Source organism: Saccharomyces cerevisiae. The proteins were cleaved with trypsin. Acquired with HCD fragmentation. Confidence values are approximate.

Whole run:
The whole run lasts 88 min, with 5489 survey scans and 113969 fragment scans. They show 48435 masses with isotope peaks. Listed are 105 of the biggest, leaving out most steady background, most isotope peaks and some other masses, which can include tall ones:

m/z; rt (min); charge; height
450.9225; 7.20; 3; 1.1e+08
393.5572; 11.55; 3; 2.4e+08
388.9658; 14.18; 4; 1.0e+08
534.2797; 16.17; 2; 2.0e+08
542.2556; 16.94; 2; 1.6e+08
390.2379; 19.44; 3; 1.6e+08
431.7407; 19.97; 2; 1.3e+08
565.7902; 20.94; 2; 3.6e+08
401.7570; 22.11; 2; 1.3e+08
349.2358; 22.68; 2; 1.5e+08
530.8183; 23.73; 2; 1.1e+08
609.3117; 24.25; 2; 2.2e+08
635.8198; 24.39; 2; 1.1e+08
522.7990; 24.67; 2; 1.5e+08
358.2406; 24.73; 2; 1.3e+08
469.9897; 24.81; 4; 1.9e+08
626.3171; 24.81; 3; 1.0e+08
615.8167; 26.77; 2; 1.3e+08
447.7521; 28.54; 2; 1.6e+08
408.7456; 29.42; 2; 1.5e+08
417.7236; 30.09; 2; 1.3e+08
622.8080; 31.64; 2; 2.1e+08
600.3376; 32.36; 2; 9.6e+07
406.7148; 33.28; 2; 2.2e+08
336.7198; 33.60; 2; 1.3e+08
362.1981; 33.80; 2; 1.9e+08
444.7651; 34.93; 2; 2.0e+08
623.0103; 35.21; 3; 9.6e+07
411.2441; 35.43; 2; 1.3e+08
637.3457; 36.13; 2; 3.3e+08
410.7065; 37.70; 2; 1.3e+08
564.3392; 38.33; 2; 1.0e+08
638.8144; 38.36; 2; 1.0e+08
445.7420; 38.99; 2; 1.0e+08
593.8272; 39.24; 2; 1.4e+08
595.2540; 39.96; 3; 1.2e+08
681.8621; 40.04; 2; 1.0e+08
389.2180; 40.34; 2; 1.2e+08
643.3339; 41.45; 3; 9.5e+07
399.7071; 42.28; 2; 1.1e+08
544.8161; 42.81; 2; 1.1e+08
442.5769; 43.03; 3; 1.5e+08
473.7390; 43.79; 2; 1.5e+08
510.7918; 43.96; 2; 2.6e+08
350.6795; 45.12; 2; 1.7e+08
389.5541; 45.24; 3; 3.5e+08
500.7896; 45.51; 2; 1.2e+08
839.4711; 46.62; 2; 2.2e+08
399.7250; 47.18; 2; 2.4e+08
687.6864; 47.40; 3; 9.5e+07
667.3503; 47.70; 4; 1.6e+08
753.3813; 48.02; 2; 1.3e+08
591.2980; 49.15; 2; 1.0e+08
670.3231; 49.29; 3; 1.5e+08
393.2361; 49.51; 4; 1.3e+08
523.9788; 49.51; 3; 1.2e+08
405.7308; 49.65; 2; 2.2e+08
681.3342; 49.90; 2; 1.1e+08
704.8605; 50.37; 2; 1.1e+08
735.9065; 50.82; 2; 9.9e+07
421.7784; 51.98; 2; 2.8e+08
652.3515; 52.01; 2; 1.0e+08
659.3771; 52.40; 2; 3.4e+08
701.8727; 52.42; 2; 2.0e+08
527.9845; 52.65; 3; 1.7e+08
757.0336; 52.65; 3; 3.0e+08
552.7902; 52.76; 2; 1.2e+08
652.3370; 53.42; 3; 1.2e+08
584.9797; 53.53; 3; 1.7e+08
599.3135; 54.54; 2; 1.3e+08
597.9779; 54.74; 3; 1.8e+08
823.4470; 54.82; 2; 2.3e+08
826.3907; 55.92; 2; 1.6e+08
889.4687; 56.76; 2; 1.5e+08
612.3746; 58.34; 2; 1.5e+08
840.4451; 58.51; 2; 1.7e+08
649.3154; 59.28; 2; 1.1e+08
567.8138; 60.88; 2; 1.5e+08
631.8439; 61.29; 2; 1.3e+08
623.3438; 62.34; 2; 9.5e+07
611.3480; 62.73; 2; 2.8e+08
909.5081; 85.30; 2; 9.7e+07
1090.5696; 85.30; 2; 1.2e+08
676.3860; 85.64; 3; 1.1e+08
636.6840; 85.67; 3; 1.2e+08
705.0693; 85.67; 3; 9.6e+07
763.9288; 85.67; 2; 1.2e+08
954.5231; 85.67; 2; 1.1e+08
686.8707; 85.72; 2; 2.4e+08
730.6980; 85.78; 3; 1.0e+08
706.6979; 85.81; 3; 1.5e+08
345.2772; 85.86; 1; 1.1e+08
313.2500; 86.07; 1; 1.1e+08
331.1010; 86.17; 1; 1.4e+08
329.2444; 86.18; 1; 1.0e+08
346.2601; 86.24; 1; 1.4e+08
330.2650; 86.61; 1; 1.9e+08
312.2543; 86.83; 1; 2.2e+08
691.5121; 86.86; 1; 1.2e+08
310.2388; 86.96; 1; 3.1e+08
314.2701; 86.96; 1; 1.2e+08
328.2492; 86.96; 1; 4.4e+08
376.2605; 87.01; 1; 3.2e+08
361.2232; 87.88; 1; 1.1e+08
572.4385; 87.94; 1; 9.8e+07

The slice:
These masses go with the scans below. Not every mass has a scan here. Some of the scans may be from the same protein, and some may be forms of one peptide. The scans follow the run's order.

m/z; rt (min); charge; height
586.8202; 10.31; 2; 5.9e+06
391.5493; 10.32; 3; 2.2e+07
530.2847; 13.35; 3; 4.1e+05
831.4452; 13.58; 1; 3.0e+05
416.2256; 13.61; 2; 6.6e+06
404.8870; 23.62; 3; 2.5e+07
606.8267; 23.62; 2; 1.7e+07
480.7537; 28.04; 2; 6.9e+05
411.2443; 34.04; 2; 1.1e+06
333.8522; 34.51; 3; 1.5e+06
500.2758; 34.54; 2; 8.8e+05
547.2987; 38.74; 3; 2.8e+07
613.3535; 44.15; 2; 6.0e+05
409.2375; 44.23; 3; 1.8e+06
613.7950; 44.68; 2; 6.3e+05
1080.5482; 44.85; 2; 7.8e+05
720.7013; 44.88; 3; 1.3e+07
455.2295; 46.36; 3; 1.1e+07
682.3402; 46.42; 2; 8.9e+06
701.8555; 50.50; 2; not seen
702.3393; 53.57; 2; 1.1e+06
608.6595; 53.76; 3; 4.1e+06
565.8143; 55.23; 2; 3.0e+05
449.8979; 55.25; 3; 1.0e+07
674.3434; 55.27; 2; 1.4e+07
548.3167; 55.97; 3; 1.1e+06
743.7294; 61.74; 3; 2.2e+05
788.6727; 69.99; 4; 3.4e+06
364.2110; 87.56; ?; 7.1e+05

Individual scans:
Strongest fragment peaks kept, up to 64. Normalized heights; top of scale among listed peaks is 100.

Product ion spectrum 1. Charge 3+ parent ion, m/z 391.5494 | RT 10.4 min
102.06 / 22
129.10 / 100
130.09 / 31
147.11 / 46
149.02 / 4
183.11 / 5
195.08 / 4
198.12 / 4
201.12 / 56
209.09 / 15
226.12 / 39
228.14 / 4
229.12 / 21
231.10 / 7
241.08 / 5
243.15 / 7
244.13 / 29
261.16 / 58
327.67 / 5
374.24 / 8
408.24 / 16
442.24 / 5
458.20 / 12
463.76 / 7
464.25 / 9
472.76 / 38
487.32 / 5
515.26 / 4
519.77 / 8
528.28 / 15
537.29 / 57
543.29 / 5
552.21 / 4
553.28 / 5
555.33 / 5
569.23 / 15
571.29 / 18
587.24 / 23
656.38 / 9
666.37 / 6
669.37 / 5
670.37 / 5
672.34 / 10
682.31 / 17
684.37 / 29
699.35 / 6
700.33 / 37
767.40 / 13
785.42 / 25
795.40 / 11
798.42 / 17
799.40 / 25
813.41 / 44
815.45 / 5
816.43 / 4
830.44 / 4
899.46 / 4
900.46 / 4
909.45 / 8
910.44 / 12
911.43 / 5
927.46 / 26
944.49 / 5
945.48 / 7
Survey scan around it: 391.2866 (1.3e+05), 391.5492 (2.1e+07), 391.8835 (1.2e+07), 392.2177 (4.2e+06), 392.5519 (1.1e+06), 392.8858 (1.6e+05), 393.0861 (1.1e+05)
Proposed sequence: VEEGRDIINK [99%]
Source protein: Succinate--CoA ligase [ADP-forming] subunit beta, mitochondrial (LSC2, P53312)
Peak identities:
102.06,E immonium
129.10,y1-H2O
130.09,y1-NH3
147.11,y1
201.12,a2
228.14,int IN
229.12,b2
243.15,y2-H2O
244.13,y2-NH3
261.16,y2
374.24,y3
408.24,y7++
442.24,int GRDI
458.20,int EGRD
463.76,y8-H2O++
464.25,y8-NH3++
472.76,y8++
487.32,y4
528.28,y9-H2O++
537.29,y9++
543.29,a5
553.28,b5-H2O
571.29,b5
799.40,b7

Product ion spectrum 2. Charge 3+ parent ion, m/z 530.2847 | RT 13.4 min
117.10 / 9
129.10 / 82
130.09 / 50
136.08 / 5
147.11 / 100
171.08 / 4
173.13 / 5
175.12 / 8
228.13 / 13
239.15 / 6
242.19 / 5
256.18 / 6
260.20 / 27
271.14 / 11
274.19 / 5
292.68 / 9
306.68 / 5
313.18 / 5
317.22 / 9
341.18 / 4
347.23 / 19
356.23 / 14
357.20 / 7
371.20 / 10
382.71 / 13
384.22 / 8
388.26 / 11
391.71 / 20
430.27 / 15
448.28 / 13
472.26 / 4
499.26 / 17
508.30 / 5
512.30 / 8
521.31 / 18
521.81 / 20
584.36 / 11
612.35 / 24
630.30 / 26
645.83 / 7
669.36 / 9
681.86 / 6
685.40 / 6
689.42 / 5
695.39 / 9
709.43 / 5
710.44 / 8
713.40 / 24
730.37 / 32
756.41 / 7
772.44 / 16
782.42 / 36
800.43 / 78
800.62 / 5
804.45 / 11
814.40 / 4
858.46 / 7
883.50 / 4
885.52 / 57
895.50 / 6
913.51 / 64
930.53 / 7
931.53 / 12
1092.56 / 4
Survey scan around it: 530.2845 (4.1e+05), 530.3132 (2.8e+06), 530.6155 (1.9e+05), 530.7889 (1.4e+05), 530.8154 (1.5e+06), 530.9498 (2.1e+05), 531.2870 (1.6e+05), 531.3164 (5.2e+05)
Proposed sequence: VQAPTAYKPSYAHR [80%] or another sequence or form [20%]
Source protein: Methionyl-tRNA formyltransferase, mitochondrial (FMT1, P32785), if the peptide is right
Peak identities:
136.08,Y immonium
175.12,y1
228.13,b2
645.83,y11++
730.37,y6
858.46,y7
1092.56,y9

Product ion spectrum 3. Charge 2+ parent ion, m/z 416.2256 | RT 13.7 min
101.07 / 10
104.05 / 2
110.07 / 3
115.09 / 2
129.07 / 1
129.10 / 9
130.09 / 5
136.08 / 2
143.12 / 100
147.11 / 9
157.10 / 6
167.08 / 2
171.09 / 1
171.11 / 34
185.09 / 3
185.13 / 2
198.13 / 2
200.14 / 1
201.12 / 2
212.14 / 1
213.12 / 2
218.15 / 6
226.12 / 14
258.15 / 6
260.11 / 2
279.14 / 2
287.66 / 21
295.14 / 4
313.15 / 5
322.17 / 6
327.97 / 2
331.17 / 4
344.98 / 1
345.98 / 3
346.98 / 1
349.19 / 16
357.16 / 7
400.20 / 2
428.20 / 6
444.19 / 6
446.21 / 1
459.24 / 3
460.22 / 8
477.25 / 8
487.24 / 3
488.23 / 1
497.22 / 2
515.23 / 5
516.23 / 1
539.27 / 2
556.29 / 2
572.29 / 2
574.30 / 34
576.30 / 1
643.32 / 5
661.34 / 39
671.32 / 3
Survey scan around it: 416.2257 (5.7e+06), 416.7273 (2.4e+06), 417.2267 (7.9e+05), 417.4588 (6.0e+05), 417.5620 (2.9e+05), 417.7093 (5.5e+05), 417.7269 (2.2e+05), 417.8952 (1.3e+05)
Proposed sequence: GLSPQMAK [99%]
Source protein: Succinate--CoA ligase [ADP-forming] subunit beta, mitochondrial (LSC2, P53312)
Peak identities:
101.07,Q immonium
104.05,M immonium
129.10,y1-H2O
130.09,y1-NH3
143.12,a2
147.11,y1
157.10,int SP-CO
167.08,int SP-H2O
171.11,b2
185.09,int SP
198.13,int PQ-CO
200.14,y2-H2O
201.12,y2-NH3
218.15,y2
226.12,int PQ
258.15,b3
260.11,int QM
279.14,y5-NH3++
287.66,y5++
295.14,int SPQ-H2O
313.15,int SPQ
322.17,y6-H2O++
331.17,y6++
349.19,y3
357.16,int PQM
428.20,int PQMA
444.19,int SPQM
459.24,y4-H2O
460.22,y4-NH3
477.25,y4
574.30,y5
643.32,y6-H2O
661.34,y6

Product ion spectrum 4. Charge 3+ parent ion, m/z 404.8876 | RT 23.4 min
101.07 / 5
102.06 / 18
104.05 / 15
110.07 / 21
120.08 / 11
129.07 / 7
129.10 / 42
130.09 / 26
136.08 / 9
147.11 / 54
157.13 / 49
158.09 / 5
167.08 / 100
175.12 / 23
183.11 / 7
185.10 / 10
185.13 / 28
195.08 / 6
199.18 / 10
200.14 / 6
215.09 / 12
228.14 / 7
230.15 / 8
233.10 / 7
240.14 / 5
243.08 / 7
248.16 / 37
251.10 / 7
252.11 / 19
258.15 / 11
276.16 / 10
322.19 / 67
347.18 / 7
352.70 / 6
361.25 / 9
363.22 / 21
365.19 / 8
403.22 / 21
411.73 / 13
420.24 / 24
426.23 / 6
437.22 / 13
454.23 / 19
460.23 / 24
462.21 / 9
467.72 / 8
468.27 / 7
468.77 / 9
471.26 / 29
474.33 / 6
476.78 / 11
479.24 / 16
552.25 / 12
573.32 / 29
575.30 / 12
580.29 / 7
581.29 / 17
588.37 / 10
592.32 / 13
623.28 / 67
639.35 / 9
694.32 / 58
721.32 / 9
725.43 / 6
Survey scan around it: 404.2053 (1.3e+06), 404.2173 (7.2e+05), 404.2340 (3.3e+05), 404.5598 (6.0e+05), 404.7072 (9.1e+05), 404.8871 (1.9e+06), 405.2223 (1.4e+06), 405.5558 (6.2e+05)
Proposed sequence: EMLNHNLITK [99%]
Source protein: Succinate--CoA ligase [ADP-forming] subunit beta, mitochondrial (LSC2, P53312)
Peak identities:
102.06,a1
104.05,M immonium
110.07,H immonium
129.10,y1-H2O
130.09,y1-NH3
147.11,y1
230.15,y2-H2O
233.10,a2
243.08,b2-H2O
248.16,y2
361.25,y3
363.22,y6++
365.19,int LNH
411.73,y7-NH3++
420.24,y7++
468.27,y8-NH3++
474.33,y4
476.78,y8++
479.24,int LNHN
588.37,y5
725.43,y6

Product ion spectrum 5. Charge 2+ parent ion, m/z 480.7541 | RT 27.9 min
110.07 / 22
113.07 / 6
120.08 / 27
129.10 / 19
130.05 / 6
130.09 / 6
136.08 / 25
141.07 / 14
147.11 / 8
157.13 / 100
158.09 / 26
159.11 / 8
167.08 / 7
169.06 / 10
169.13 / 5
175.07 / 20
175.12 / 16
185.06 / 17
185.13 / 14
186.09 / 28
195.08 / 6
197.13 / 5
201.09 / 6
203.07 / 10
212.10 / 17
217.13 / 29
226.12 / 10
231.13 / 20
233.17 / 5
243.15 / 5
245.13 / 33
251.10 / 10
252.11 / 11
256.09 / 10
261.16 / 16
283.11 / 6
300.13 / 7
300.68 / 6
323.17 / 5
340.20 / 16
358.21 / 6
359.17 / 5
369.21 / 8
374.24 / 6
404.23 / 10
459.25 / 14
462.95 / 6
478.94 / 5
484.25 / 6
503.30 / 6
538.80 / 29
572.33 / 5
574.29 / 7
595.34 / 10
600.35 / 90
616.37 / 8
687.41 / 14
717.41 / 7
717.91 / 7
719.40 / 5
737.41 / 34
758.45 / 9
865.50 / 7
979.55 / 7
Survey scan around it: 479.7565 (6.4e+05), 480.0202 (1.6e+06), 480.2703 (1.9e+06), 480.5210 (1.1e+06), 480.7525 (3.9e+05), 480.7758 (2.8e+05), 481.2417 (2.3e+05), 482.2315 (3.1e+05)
Proposed sequence: DSAAELLNK [90%]
Source protein: Methionyl-tRNA formyltransferase, mitochondrial (FMT1, P32785)
Peak identities:
129.10,y1-H2O
130.09,y1-NH3
147.11,y1
175.07,a2
185.06,b2-H2O
203.07,b2
243.15,y2-H2O
256.09,b3-H2O
261.16,y2
374.24,y3
616.37,y5
687.41,y6
758.45,y7
Likely interfering peptide: AINANPFLPNKHPVTQR (4+, m/z 480.02): y1 175.12, b2 185.13, y3 404.23, b5 484.25, y4 503.30, y5 600.35, y6 737.41, y7 865.50, y8 979.55

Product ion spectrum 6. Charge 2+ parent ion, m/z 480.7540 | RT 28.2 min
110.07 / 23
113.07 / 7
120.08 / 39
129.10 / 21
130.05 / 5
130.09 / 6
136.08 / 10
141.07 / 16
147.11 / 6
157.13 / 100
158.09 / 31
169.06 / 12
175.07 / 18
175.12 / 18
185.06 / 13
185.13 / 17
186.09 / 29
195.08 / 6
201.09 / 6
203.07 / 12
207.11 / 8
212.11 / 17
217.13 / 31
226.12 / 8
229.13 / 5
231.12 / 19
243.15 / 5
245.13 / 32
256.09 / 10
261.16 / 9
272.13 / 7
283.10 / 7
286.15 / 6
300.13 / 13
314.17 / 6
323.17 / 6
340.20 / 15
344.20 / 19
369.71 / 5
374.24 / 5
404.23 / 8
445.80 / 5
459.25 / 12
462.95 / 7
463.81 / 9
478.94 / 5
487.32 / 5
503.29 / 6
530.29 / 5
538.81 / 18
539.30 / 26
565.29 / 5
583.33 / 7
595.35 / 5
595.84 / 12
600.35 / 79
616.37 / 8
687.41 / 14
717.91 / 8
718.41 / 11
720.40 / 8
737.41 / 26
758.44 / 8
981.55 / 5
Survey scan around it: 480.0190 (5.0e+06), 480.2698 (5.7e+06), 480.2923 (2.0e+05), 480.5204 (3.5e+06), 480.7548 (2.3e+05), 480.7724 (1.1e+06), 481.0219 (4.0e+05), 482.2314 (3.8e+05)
Same precursor as scan 5 and at about the same time. Recurring here: scan 5's b2, y1, y2, y3, y5, y6 and y7.
Proposed sequence: DSAAELLNK [90%]
Source protein: Methionyl-tRNA formyltransferase, mitochondrial (FMT1, P32785)
Peak identities:
129.10,y1-H2O
130.09,y1-NH3
147.11,y1
175.07,a2
185.06,b2-H2O
203.07,b2
243.15,y2-H2O
256.09,b3-H2O
261.16,y2
374.24,y3
487.32,y4
616.37,y5
687.41,y6
758.44,y7
Likely interfering peptide: AINANPFLPNKHPVTQR (4+, m/z 480.02): y1 175.12, b2 185.13, y3 404.23, y4 503.29, y5 600.35, y6 737.41

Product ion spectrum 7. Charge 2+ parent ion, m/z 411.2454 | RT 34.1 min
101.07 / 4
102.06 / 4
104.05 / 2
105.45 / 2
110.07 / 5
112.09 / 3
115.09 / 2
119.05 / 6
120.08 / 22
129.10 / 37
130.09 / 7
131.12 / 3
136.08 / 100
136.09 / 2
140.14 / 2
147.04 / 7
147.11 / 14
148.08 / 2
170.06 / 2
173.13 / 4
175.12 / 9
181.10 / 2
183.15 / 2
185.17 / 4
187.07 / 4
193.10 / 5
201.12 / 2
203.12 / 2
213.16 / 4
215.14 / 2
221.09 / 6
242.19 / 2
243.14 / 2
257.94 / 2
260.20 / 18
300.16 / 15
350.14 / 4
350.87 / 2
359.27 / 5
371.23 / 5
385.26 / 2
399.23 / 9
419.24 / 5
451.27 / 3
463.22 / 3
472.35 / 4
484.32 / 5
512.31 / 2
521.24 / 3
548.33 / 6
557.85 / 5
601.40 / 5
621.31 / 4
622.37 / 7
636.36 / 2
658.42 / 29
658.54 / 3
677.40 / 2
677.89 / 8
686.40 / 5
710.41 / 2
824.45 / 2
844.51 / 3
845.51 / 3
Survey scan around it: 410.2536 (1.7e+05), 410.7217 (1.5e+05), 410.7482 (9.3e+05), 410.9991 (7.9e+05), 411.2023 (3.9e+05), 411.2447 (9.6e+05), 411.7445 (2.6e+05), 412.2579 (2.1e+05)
Proposed sequence: YGELVLK [99%]
Source protein: MIOREX complex component 1 (MRX1, P40050)
Peak identities:
102.06,E immonium
129.10,y1-H2O
130.09,y1-NH3
136.08,Y immonium
147.11,y1
185.17,int LV-CO
187.07,int GE
193.10,a2
213.16,int LV
215.14,int EL-CO
221.09,b2
242.19,y2-H2O
243.14,int EL
260.20,y2
300.16,int GEL
350.14,b3
359.27,y3
399.23,int GELV
463.22,b4
472.35,y4
601.40,y5
658.42,y6

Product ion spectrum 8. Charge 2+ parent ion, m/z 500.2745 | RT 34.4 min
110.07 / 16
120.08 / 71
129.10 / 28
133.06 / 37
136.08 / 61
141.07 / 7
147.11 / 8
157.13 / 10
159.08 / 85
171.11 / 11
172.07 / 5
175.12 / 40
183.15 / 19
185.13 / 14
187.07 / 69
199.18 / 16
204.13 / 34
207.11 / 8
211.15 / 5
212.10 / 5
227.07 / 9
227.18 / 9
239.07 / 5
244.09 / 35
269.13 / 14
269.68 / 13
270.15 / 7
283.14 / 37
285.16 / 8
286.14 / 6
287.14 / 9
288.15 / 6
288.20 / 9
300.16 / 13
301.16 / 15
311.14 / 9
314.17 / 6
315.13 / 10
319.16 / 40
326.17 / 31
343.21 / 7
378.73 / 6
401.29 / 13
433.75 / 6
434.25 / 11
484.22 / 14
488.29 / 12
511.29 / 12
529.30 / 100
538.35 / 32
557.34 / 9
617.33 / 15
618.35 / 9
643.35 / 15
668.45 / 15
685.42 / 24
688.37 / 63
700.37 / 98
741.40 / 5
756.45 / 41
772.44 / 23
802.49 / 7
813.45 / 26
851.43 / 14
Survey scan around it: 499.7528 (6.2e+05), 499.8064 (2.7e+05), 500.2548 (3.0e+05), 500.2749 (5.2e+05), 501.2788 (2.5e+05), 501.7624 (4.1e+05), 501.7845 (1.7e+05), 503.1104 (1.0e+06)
Proposed sequence: DQAFHILR [99%]
Source protein: MIOREX complex component 1 (MRX1, P40050)
Peak identities:
110.07,H immonium
120.08,F immonium
175.12,y1
227.07,b2-NH3
244.09,b2
269.68,y4++
288.20,y2
315.13,b3
343.21,y5++
378.73,y6++
401.29,y3
434.25,y7-NH3++
538.35,y4
685.42,y5
756.45,y6
Likely interfering peptide: FYAELAER (2+, m/z 499.75): b2 311.14, y4 488.29, y5 617.33, y6 688.37, y7 851.43

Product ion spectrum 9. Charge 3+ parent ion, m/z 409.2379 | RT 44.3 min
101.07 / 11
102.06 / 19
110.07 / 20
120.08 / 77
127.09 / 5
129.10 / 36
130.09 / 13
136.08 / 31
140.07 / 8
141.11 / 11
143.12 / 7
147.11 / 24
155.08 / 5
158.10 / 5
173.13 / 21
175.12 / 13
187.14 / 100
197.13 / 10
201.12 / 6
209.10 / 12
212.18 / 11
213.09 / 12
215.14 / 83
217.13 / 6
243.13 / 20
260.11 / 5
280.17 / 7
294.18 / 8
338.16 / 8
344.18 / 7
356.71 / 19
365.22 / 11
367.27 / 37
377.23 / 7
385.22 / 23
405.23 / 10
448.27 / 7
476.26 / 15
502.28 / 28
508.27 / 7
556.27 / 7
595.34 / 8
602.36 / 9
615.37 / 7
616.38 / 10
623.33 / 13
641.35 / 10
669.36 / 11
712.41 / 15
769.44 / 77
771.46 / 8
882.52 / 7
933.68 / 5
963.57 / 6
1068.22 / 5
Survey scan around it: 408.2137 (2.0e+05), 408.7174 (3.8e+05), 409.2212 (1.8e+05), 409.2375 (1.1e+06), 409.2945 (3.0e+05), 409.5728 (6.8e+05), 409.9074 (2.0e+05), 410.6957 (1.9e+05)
Proposed sequence: LETLGPLHAFK [99%]
Source protein: Methionyl-tRNA formyltransferase, mitochondrial (FMT1, P32785)
Peak identities:
102.06,E immonium
110.07,H immonium
120.08,F immonium
127.09,int GP-CO
129.10,y1-H2O
130.09,y1-NH3
147.11,y1
155.08,int GP
209.10,int HA
215.14,a2
243.13,b2
294.18,y2
344.18,b3
356.71,y6++
365.22,y3
385.22,y7++
405.23,int GPLH
502.28,y4
615.37,y5
712.41,y6
769.44,y7
882.52,y8

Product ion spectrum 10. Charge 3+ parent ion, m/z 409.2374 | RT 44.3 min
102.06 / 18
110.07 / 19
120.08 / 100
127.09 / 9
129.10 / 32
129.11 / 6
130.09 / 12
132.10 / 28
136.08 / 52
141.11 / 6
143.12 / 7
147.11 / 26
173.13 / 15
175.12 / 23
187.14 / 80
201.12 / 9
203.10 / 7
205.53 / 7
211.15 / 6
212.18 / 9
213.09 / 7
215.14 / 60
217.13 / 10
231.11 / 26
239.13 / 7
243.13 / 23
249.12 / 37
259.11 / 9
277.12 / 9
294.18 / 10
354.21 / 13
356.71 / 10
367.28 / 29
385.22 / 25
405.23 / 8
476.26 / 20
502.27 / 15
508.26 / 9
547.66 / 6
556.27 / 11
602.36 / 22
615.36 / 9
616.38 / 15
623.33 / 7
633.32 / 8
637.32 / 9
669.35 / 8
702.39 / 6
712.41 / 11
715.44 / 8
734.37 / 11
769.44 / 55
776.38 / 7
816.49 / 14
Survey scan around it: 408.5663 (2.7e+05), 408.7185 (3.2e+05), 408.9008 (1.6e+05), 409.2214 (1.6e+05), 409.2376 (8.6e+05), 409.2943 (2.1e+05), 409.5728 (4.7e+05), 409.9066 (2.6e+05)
The same precursor as scan 9 and at about the same time. Shared peaks include that scan's y1, y2, y4, y5, y6, y6++, y7 and y7++.
Proposed sequence: LETLGPLHAFK [99%]
Source protein: Methionyl-tRNA formyltransferase, mitochondrial (FMT1, P32785)
Peak identities:
102.06,E immonium
110.07,H immonium
120.08,F immonium
129.10,y1-H2O
130.09,y1-NH3
147.11,y1
215.14,a2
243.13,b2
294.18,y2
356.71,y6++
385.22,y7++
405.23,int GPLH
502.27,y4
615.36,y5
712.41,y6
769.44,y7

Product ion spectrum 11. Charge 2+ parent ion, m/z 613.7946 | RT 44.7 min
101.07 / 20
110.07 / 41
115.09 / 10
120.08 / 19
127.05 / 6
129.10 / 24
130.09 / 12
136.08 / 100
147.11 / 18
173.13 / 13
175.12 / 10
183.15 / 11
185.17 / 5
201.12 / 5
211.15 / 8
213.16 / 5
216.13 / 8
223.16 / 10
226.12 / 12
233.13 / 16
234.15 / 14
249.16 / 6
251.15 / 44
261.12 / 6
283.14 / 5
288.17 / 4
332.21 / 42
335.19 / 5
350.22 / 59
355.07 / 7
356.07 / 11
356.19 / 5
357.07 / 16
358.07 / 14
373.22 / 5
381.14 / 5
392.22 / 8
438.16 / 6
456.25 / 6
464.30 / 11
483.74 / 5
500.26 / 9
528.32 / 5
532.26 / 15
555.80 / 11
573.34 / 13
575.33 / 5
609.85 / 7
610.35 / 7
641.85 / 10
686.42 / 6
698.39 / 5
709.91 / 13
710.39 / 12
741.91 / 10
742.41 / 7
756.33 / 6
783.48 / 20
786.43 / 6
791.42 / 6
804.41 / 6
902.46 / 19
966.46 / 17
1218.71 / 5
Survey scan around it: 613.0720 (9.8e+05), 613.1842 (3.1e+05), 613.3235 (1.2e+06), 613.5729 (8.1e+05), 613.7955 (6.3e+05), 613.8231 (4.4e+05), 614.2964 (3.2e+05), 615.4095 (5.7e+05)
Proposed sequence: YPPIFDM(ox)AEK [90%]
Source protein: Methionyl-tRNA formyltransferase, mitochondrial (FMT1, P32785)
Peak identities:
120.08,F immonium
129.10,y1-H2O
130.09,y1-NH3
136.08,Y immonium
147.11,y1
233.13,a2
261.12,b2
483.74,y8++
500.26,y9-CH4SO++
532.26,y9++
756.33,y6
902.46,y8-CH4SO
966.46,y8

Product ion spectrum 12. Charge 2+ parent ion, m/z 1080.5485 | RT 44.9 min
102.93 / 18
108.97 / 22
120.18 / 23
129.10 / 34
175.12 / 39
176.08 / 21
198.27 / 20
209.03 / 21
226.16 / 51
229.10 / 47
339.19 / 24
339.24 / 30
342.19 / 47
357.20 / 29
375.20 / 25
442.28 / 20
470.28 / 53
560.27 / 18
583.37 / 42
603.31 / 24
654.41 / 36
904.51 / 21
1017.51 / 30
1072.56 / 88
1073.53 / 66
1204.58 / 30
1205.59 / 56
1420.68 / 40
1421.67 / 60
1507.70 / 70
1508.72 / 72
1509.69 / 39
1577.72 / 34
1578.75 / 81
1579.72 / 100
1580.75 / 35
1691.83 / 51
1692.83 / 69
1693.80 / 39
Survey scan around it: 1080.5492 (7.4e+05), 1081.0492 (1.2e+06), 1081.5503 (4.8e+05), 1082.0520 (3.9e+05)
Proposed sequence: KPMIIASSQGGMNIEEVAER [85%] or another sequence or form [15%]
Source protein: Succinate--CoA ligase [ADP-forming] subunit beta, mitochondrial (LSC2, P53312)
Peak identities:
175.12,y1
226.16,b2
339.19,b3-H2O
342.19,int PMI
357.20,b3
375.20,y3
470.28,b4
583.37,b5
603.31,y5
654.41,b6
1204.58,y11
1577.72,y15

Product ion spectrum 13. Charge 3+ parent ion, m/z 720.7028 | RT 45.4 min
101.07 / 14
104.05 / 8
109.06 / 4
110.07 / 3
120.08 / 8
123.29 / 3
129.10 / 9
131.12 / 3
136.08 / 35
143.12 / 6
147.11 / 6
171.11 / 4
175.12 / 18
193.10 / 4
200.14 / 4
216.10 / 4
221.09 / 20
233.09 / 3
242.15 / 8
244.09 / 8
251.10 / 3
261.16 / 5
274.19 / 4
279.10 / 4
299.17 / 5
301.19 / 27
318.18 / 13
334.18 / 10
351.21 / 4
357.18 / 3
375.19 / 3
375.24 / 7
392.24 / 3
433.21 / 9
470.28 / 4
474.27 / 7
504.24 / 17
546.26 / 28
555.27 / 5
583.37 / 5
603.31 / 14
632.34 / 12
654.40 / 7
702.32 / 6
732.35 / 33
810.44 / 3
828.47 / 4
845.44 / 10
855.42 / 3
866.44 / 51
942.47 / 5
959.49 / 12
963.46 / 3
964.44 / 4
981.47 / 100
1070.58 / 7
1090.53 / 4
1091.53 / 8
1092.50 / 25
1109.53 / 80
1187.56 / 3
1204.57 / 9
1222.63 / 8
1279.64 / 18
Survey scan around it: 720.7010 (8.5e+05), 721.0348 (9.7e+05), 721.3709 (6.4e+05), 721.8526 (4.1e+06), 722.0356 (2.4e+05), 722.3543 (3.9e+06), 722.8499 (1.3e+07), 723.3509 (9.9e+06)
The same neutral mass as scan 12, at another charge and at about the same time. Shared peaks include that scan's b4, b5, b6, y1, y5 and y11.
Proposed sequence: KPMIIASSQGGMNIEEVAER [99%]
Source protein: Succinate--CoA ligase [ADP-forming] subunit beta, mitochondrial (LSC2, P53312)
Peak identities:
101.07,Q immonium
104.05,M immonium
175.12,y1
470.28,b4
474.27,y4
583.37,b5
603.31,y5
654.40,b6
732.35,y6
828.47,b8
845.44,y7
942.47,y8-NH3
959.49,y8
1070.58,b11
1090.53,y9
1187.56,y11-NH3
1204.57,y11

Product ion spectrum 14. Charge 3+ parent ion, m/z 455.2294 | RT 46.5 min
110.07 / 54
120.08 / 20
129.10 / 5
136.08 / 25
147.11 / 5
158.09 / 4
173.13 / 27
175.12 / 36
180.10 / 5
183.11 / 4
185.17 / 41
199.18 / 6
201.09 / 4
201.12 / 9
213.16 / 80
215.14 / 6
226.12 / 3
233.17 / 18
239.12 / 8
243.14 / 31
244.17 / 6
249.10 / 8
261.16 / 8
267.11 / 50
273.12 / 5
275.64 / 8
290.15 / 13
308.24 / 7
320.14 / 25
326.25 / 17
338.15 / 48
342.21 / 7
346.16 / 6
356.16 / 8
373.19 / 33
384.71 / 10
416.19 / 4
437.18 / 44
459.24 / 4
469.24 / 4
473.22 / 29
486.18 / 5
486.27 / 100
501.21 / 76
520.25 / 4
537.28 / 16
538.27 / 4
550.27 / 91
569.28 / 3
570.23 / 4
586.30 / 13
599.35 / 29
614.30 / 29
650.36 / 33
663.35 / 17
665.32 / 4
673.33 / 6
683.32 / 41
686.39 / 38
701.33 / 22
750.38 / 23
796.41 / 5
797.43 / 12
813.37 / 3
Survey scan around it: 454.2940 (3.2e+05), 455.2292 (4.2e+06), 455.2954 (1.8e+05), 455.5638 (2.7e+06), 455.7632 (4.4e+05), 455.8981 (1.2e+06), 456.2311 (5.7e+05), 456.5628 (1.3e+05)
Proposed sequence: HEAYLSILM(ox)DR [99%]
Source protein: Succinate--CoA ligase [ADP-forming] subunit beta, mitochondrial (LSC2, P53312)
Peak identities:
110.07,H immonium
136.08,Y immonium
158.09,y1-NH3
173.13,int LS-CO
175.12,y1
183.11,int LS-H2O
201.09,int EA
201.12,int LS
239.12,a2
249.10,b2-H2O
267.11,b2
273.12,y2-NH3
275.64,y4++
290.15,y2
320.14,b3-H2O
338.15,b3
373.19,y3-CH4SO
437.18,y3
473.22,a4
486.27,y4-CH4SO
501.21,b4
550.27,y4
586.30,a5
599.35,y5-CH4SO
614.30,b5
663.35,y5
673.33,a6
683.32,b6-H2O
686.39,y6-CH4SO
701.33,b6
750.38,y6
796.41,b7-H2O

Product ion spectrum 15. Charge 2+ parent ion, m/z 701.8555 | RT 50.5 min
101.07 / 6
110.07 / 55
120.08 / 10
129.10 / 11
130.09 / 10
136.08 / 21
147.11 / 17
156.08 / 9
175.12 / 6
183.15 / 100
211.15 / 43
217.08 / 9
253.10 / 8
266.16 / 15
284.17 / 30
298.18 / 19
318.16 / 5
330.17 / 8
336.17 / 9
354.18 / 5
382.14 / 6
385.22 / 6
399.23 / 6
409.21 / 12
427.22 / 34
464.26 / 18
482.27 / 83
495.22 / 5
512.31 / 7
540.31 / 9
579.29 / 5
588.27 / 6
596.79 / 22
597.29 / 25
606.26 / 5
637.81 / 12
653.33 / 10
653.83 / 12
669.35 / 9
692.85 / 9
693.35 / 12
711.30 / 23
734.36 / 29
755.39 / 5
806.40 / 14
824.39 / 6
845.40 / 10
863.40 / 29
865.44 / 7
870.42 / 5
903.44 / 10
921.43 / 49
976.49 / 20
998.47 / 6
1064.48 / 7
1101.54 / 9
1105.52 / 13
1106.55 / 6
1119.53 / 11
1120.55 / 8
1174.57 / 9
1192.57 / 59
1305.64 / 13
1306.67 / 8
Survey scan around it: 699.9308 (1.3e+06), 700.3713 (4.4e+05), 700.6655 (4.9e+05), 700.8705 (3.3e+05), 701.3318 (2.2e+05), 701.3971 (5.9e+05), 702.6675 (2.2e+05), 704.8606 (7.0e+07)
Proposed sequence: PLSEIEHDPTHK [99%]
Source protein: Succinate--CoA ligase [ADP-forming] subunit beta, mitochondrial (LSC2, P53312)
Peak identities:
110.07,H immonium
129.10,y1-H2O
130.09,y1-NH3
147.11,y1
183.15,a2
211.15,b2
217.08,int SE
253.10,int HD
266.16,y2-H2O
284.17,y2
298.18,b3
318.16,int PTH-H2O
330.17,int LSE
336.17,int PTH
382.14,int EHD
385.22,y3
399.23,a4
409.21,b4-H2O
427.22,b4
464.26,y4-H2O
482.27,y4
495.22,int IEHD
512.31,a5
540.31,b5
579.29,y5-H2O
588.27,y10-NH3++
596.79,y10++
597.29,y5
653.33,y11++
653.83,y11++ M+1
669.35,b6
692.85,prec-H2O++
693.35,prec-NH3++
734.36,y6
806.40,b7
845.40,y7-H2O
863.40,y7
903.44,b8-H2O
921.43,b8
976.49,y8
1101.54,b10-H2O
1105.52,y9
1119.53,b10
1174.57,y10-H2O
1192.57,y10
1305.64,y11

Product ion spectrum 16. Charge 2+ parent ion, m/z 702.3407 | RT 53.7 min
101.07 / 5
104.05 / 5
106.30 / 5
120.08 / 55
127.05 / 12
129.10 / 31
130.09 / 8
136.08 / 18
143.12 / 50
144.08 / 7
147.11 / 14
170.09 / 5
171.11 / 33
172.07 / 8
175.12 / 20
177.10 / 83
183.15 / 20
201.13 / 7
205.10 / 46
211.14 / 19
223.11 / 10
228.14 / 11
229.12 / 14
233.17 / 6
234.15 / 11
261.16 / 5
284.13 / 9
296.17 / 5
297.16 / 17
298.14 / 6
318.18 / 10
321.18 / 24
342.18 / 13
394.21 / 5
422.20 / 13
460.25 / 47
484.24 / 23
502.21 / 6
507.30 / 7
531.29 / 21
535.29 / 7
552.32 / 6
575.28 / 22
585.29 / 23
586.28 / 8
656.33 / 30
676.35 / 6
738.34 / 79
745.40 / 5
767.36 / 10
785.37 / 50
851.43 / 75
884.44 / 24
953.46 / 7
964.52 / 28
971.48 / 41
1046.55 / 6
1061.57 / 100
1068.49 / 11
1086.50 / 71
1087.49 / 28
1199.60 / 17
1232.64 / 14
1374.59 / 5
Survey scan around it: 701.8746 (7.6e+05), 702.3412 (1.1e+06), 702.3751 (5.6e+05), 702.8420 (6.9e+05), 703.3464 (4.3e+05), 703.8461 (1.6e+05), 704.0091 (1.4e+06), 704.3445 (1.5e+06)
Proposed sequence: GFIDSVEATYSSK [99%]
Source protein: MIOREX complex component 1 (MRX1, P40050)
Peak identities:
120.08,F immonium
129.10,y1-H2O
130.09,y1-NH3
136.08,Y immonium
147.11,y1
177.10,a2
201.13,int ID-CO
205.10,b2
229.12,int ID
233.17,int FI-CO
234.15,y2
261.16,int FI
318.18,b3
321.18,y3
484.24,y4
585.29,y5
656.33,y6
767.36,y7-H2O
785.37,y7
884.44,y8
953.46,y9-H2O
971.48,y9
1068.49,y10-H2O
1086.50,y10
Likely interfering peptide: GLGNPLLYDGVER (2+, m/z 701.87): b2 171.11, y1 175.12, b3 228.14, b4 342.18, y4 460.25, b6 552.32, y5 575.28, y6 738.34, y7 851.43, y8 964.52, y9 1061.57, y11 1232.64

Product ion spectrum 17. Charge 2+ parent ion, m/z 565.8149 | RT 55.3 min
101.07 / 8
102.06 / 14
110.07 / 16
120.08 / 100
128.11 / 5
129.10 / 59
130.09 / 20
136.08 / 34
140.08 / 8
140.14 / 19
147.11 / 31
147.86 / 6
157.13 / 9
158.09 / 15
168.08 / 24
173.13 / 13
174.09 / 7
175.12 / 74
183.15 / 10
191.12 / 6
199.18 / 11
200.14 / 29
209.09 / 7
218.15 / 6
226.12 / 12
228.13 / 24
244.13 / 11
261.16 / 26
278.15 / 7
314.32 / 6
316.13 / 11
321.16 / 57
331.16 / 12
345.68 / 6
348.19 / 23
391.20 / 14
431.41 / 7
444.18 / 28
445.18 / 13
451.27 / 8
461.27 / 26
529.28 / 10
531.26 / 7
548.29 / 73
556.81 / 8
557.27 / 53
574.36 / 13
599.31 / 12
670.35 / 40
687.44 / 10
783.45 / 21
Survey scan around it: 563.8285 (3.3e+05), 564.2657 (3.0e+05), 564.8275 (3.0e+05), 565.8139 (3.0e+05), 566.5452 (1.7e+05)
Proposed sequence: QGFE(-h2o)LILSNK [90%]
Source protein: Succinate--CoA ligase [ADP-forming] subunit beta, mitochondrial (LSC2, P53312)
Peak identities:
101.07,a1
120.08,F immonium
129.10,y1-H2O
130.09,y1-NH3
147.11,y1
158.09,a2
168.08,b2-H2O
244.13,y2-NH3
261.16,y2
316.13,b3-NH3
331.16,y3-NH3
348.19,y3
461.27,y4
529.28,a5
556.81,prec-H2O++
557.27,b5
574.36,y5
670.35,b6
687.44,y6
783.45,b7

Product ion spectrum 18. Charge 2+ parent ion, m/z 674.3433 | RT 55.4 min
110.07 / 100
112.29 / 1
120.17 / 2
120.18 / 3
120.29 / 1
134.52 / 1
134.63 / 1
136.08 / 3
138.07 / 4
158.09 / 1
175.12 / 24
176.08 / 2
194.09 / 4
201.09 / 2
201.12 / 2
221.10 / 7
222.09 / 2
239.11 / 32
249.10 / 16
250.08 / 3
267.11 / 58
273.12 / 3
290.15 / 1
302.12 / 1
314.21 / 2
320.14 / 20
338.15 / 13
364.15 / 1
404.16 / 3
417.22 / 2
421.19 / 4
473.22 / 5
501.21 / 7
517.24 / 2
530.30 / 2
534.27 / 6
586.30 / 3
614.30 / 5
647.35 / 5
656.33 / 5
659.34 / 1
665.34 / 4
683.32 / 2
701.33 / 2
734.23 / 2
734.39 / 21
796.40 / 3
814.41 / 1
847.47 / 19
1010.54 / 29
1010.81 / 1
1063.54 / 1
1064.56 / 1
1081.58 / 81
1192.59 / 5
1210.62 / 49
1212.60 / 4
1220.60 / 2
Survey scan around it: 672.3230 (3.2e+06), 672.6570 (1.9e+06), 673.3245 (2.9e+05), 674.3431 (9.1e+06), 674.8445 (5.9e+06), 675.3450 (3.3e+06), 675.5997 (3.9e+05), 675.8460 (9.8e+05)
Against scan 14, the neutral mass is about 15.99 Da lighter. Shared peaks include scan 14's b2, b3, b4, b5, b6, y1 and y2. Moved by the same mass: scan 14's y3 to 421.19, y4 to 534.27, y5 to 647.35, y6 to 734.39.
Proposed sequence: HEAYLSILMDR [99%]
Source protein: Succinate--CoA ligase [ADP-forming] subunit beta, mitochondrial (LSC2, P53312)
Peak identities:
110.07,H immonium
136.08,Y immonium
158.09,y1-NH3
175.12,y1
201.09,int EA
201.12,int LS
239.11,a2
249.10,b2-H2O
267.11,b2
273.12,y2-NH3
290.15,y2
314.21,int LSI
320.14,b3-H2O
338.15,b3
404.16,y3-NH3
421.19,y3
473.22,a4
501.21,b4
517.24,y4-NH3
534.27,y4
586.30,a5
614.30,b5
647.35,y5
665.34,prec-H2O++
683.32,b6-H2O
701.33,b6
734.39,y6
796.40,b7-H2O
814.41,b7
847.47,y7
1010.54,y8
1081.58,y9
1210.62,y10

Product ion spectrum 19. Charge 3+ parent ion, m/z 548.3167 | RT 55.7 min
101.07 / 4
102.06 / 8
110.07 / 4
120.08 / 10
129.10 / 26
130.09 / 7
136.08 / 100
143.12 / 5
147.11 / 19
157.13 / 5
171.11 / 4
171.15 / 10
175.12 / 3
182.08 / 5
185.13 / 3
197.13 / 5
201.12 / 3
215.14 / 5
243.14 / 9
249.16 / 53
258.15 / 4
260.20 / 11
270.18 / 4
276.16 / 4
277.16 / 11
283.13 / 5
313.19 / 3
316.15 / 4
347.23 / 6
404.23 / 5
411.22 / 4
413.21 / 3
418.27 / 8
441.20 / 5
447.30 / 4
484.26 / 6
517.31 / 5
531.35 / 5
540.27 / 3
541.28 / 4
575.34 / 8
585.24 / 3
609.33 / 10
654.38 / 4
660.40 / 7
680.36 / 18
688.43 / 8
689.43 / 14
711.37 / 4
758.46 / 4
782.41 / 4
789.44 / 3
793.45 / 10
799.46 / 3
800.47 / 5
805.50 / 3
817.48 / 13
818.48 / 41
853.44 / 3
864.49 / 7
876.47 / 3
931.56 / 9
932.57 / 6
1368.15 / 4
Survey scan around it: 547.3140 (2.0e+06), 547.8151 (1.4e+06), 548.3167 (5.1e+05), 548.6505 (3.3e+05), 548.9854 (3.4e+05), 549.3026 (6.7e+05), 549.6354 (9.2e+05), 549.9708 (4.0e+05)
Proposed sequence: IKLPSLDSEEIASLK [90%]
Source protein: MIOREX complex component 1 (MRX1, P40050)
Peak identities:
102.06,E immonium
129.10,y1-H2O
130.09,y1-NH3
147.11,y1
201.12,y4-NH3++
260.20,y2
270.18,b5++
347.23,y3
418.27,y4
531.35,y5
660.40,y6
789.44,y7
876.47,y8

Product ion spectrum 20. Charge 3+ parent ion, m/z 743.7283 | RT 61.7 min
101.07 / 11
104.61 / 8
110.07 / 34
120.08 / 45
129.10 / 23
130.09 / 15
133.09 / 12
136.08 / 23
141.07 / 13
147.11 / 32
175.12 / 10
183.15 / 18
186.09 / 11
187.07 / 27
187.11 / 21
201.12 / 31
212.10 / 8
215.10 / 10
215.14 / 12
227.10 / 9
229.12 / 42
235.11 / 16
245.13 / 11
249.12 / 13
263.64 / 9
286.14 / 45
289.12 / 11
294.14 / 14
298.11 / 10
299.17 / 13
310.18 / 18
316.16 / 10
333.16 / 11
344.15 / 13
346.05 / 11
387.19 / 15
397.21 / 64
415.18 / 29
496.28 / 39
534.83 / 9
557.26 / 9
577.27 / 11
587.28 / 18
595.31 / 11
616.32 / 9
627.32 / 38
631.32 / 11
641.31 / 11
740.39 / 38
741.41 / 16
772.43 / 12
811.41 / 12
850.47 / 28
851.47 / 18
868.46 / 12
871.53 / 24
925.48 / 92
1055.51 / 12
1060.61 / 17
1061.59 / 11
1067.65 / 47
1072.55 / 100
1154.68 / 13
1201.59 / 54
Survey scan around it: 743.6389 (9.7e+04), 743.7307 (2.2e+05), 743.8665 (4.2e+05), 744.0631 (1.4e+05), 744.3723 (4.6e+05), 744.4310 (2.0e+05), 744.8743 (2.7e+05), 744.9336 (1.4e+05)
Proposed sequence: FDHGAIVAQTEPLAIATM(ox)LSK [90%]
Source protein: Methionyl-tRNA formyltransferase, mitochondrial (FMT1, P32785)
Peak identities:
101.07,Q immonium
110.07,H immonium
120.08,F immonium
129.10,y1-H2O
130.09,y1-NH3
147.11,y1
235.11,a2
595.31,y5
641.31,b6
811.41,b8
850.47,y8
868.46,b17++
1060.61,y10
Likely interfering peptide: ADVEFGQLMVSYK (2+, m/z 743.87): b2 187.07, b3 286.14, y2 310.18, y3 397.21, b4 415.18, y4 496.28, y5 627.32, y8 925.48, y9 1072.55, y10 1201.59

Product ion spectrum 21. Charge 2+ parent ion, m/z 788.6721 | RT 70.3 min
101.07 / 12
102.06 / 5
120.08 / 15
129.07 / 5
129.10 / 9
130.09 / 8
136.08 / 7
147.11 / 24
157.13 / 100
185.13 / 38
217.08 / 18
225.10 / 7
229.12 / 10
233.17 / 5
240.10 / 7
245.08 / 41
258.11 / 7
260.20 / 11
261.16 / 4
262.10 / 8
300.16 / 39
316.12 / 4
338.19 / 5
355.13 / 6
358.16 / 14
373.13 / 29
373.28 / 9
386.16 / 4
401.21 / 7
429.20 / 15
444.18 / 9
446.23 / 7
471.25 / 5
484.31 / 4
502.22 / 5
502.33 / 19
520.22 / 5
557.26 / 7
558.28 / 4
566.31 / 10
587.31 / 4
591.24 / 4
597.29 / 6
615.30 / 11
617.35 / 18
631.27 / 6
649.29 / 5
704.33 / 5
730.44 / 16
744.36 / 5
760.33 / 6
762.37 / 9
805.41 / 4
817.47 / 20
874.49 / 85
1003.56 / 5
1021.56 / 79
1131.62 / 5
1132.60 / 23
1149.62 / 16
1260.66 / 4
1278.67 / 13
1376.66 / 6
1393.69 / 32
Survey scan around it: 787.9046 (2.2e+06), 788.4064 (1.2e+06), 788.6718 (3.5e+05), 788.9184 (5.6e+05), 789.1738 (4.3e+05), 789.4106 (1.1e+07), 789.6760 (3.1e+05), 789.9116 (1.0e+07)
Proposed sequence: unassigned

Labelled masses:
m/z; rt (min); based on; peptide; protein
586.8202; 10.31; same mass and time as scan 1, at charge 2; VEEGRDIINK; LSC2
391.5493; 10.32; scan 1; VEEGRDIINK; LSC2
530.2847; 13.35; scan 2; VQAPTAYKPSYAHR (uncertain); FMT1, if the peptide is right
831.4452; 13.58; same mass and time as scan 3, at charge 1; GLSPQMAK; LSC2
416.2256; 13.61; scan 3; GLSPQMAK; LSC2
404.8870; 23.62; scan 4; EMLNHNLITK; LSC2
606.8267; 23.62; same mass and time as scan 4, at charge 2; EMLNHNLITK; LSC2
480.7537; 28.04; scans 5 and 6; DSAAELLNK; FMT1
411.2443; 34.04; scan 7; YGELVLK; MRX1
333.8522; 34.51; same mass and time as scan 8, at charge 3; DQAFHILR; MRX1
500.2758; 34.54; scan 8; DQAFHILR; MRX1
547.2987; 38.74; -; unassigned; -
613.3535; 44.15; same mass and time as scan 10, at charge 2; LETLGPLHAFK; FMT1
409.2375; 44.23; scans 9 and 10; LETLGPLHAFK; FMT1
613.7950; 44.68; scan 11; YPPIFDM(ox)AEK; FMT1
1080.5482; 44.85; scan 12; KPMIIASSQGGMNIEEVAER; LSC2
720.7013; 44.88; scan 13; KPMIIASSQGGMNIEEVAER; LSC2
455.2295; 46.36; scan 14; HEAYLSILM(ox)DR; LSC2
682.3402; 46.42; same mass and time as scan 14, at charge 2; HEAYLSILM(ox)DR; LSC2
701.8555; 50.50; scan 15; PLSEIEHDPTHK; LSC2
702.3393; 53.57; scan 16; GFIDSVEATYSSK; MRX1
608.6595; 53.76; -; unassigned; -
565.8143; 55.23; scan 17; QGFE(-h2o)LILSNK; LSC2
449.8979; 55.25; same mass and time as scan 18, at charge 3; HEAYLSILMDR; LSC2
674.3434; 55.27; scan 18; HEAYLSILMDR; LSC2
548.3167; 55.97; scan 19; IKLPSLDSEEIASLK; MRX1
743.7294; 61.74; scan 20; FDHGAIVAQTEPLAIATM(ox)LSK; FMT1
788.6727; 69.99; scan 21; unassigned; -
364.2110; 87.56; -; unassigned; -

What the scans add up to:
- Scans 1, 3, 4, 12, 13, 14, 15, 17 and 18: 7 peptides of Succinate--CoA ligase [ADP-forming] subunit beta, mitochondrial (LSC2, P53312). These scans cover residues 112-121, 143-153, 157-176, 191-198, 237-248, 340-349 and 394-403 of its 427 residues.
- Scans 5, 6, 9, 10, 11 and 20: 4 peptides of Methionyl-tRNA formyltransferase, mitochondrial (FMT1, P32785). These scans cover residues 83-92, 193-213 and 288-307 of its 401 residues. Scan 2 may belong here too.
- Scans 7, 8, 16 and 19: 4 peptides of MIOREX complex component 1 (MRX1, P40050). These scans cover residues 111-118, 255-261, 522-534 and 611-625 of its 688 residues.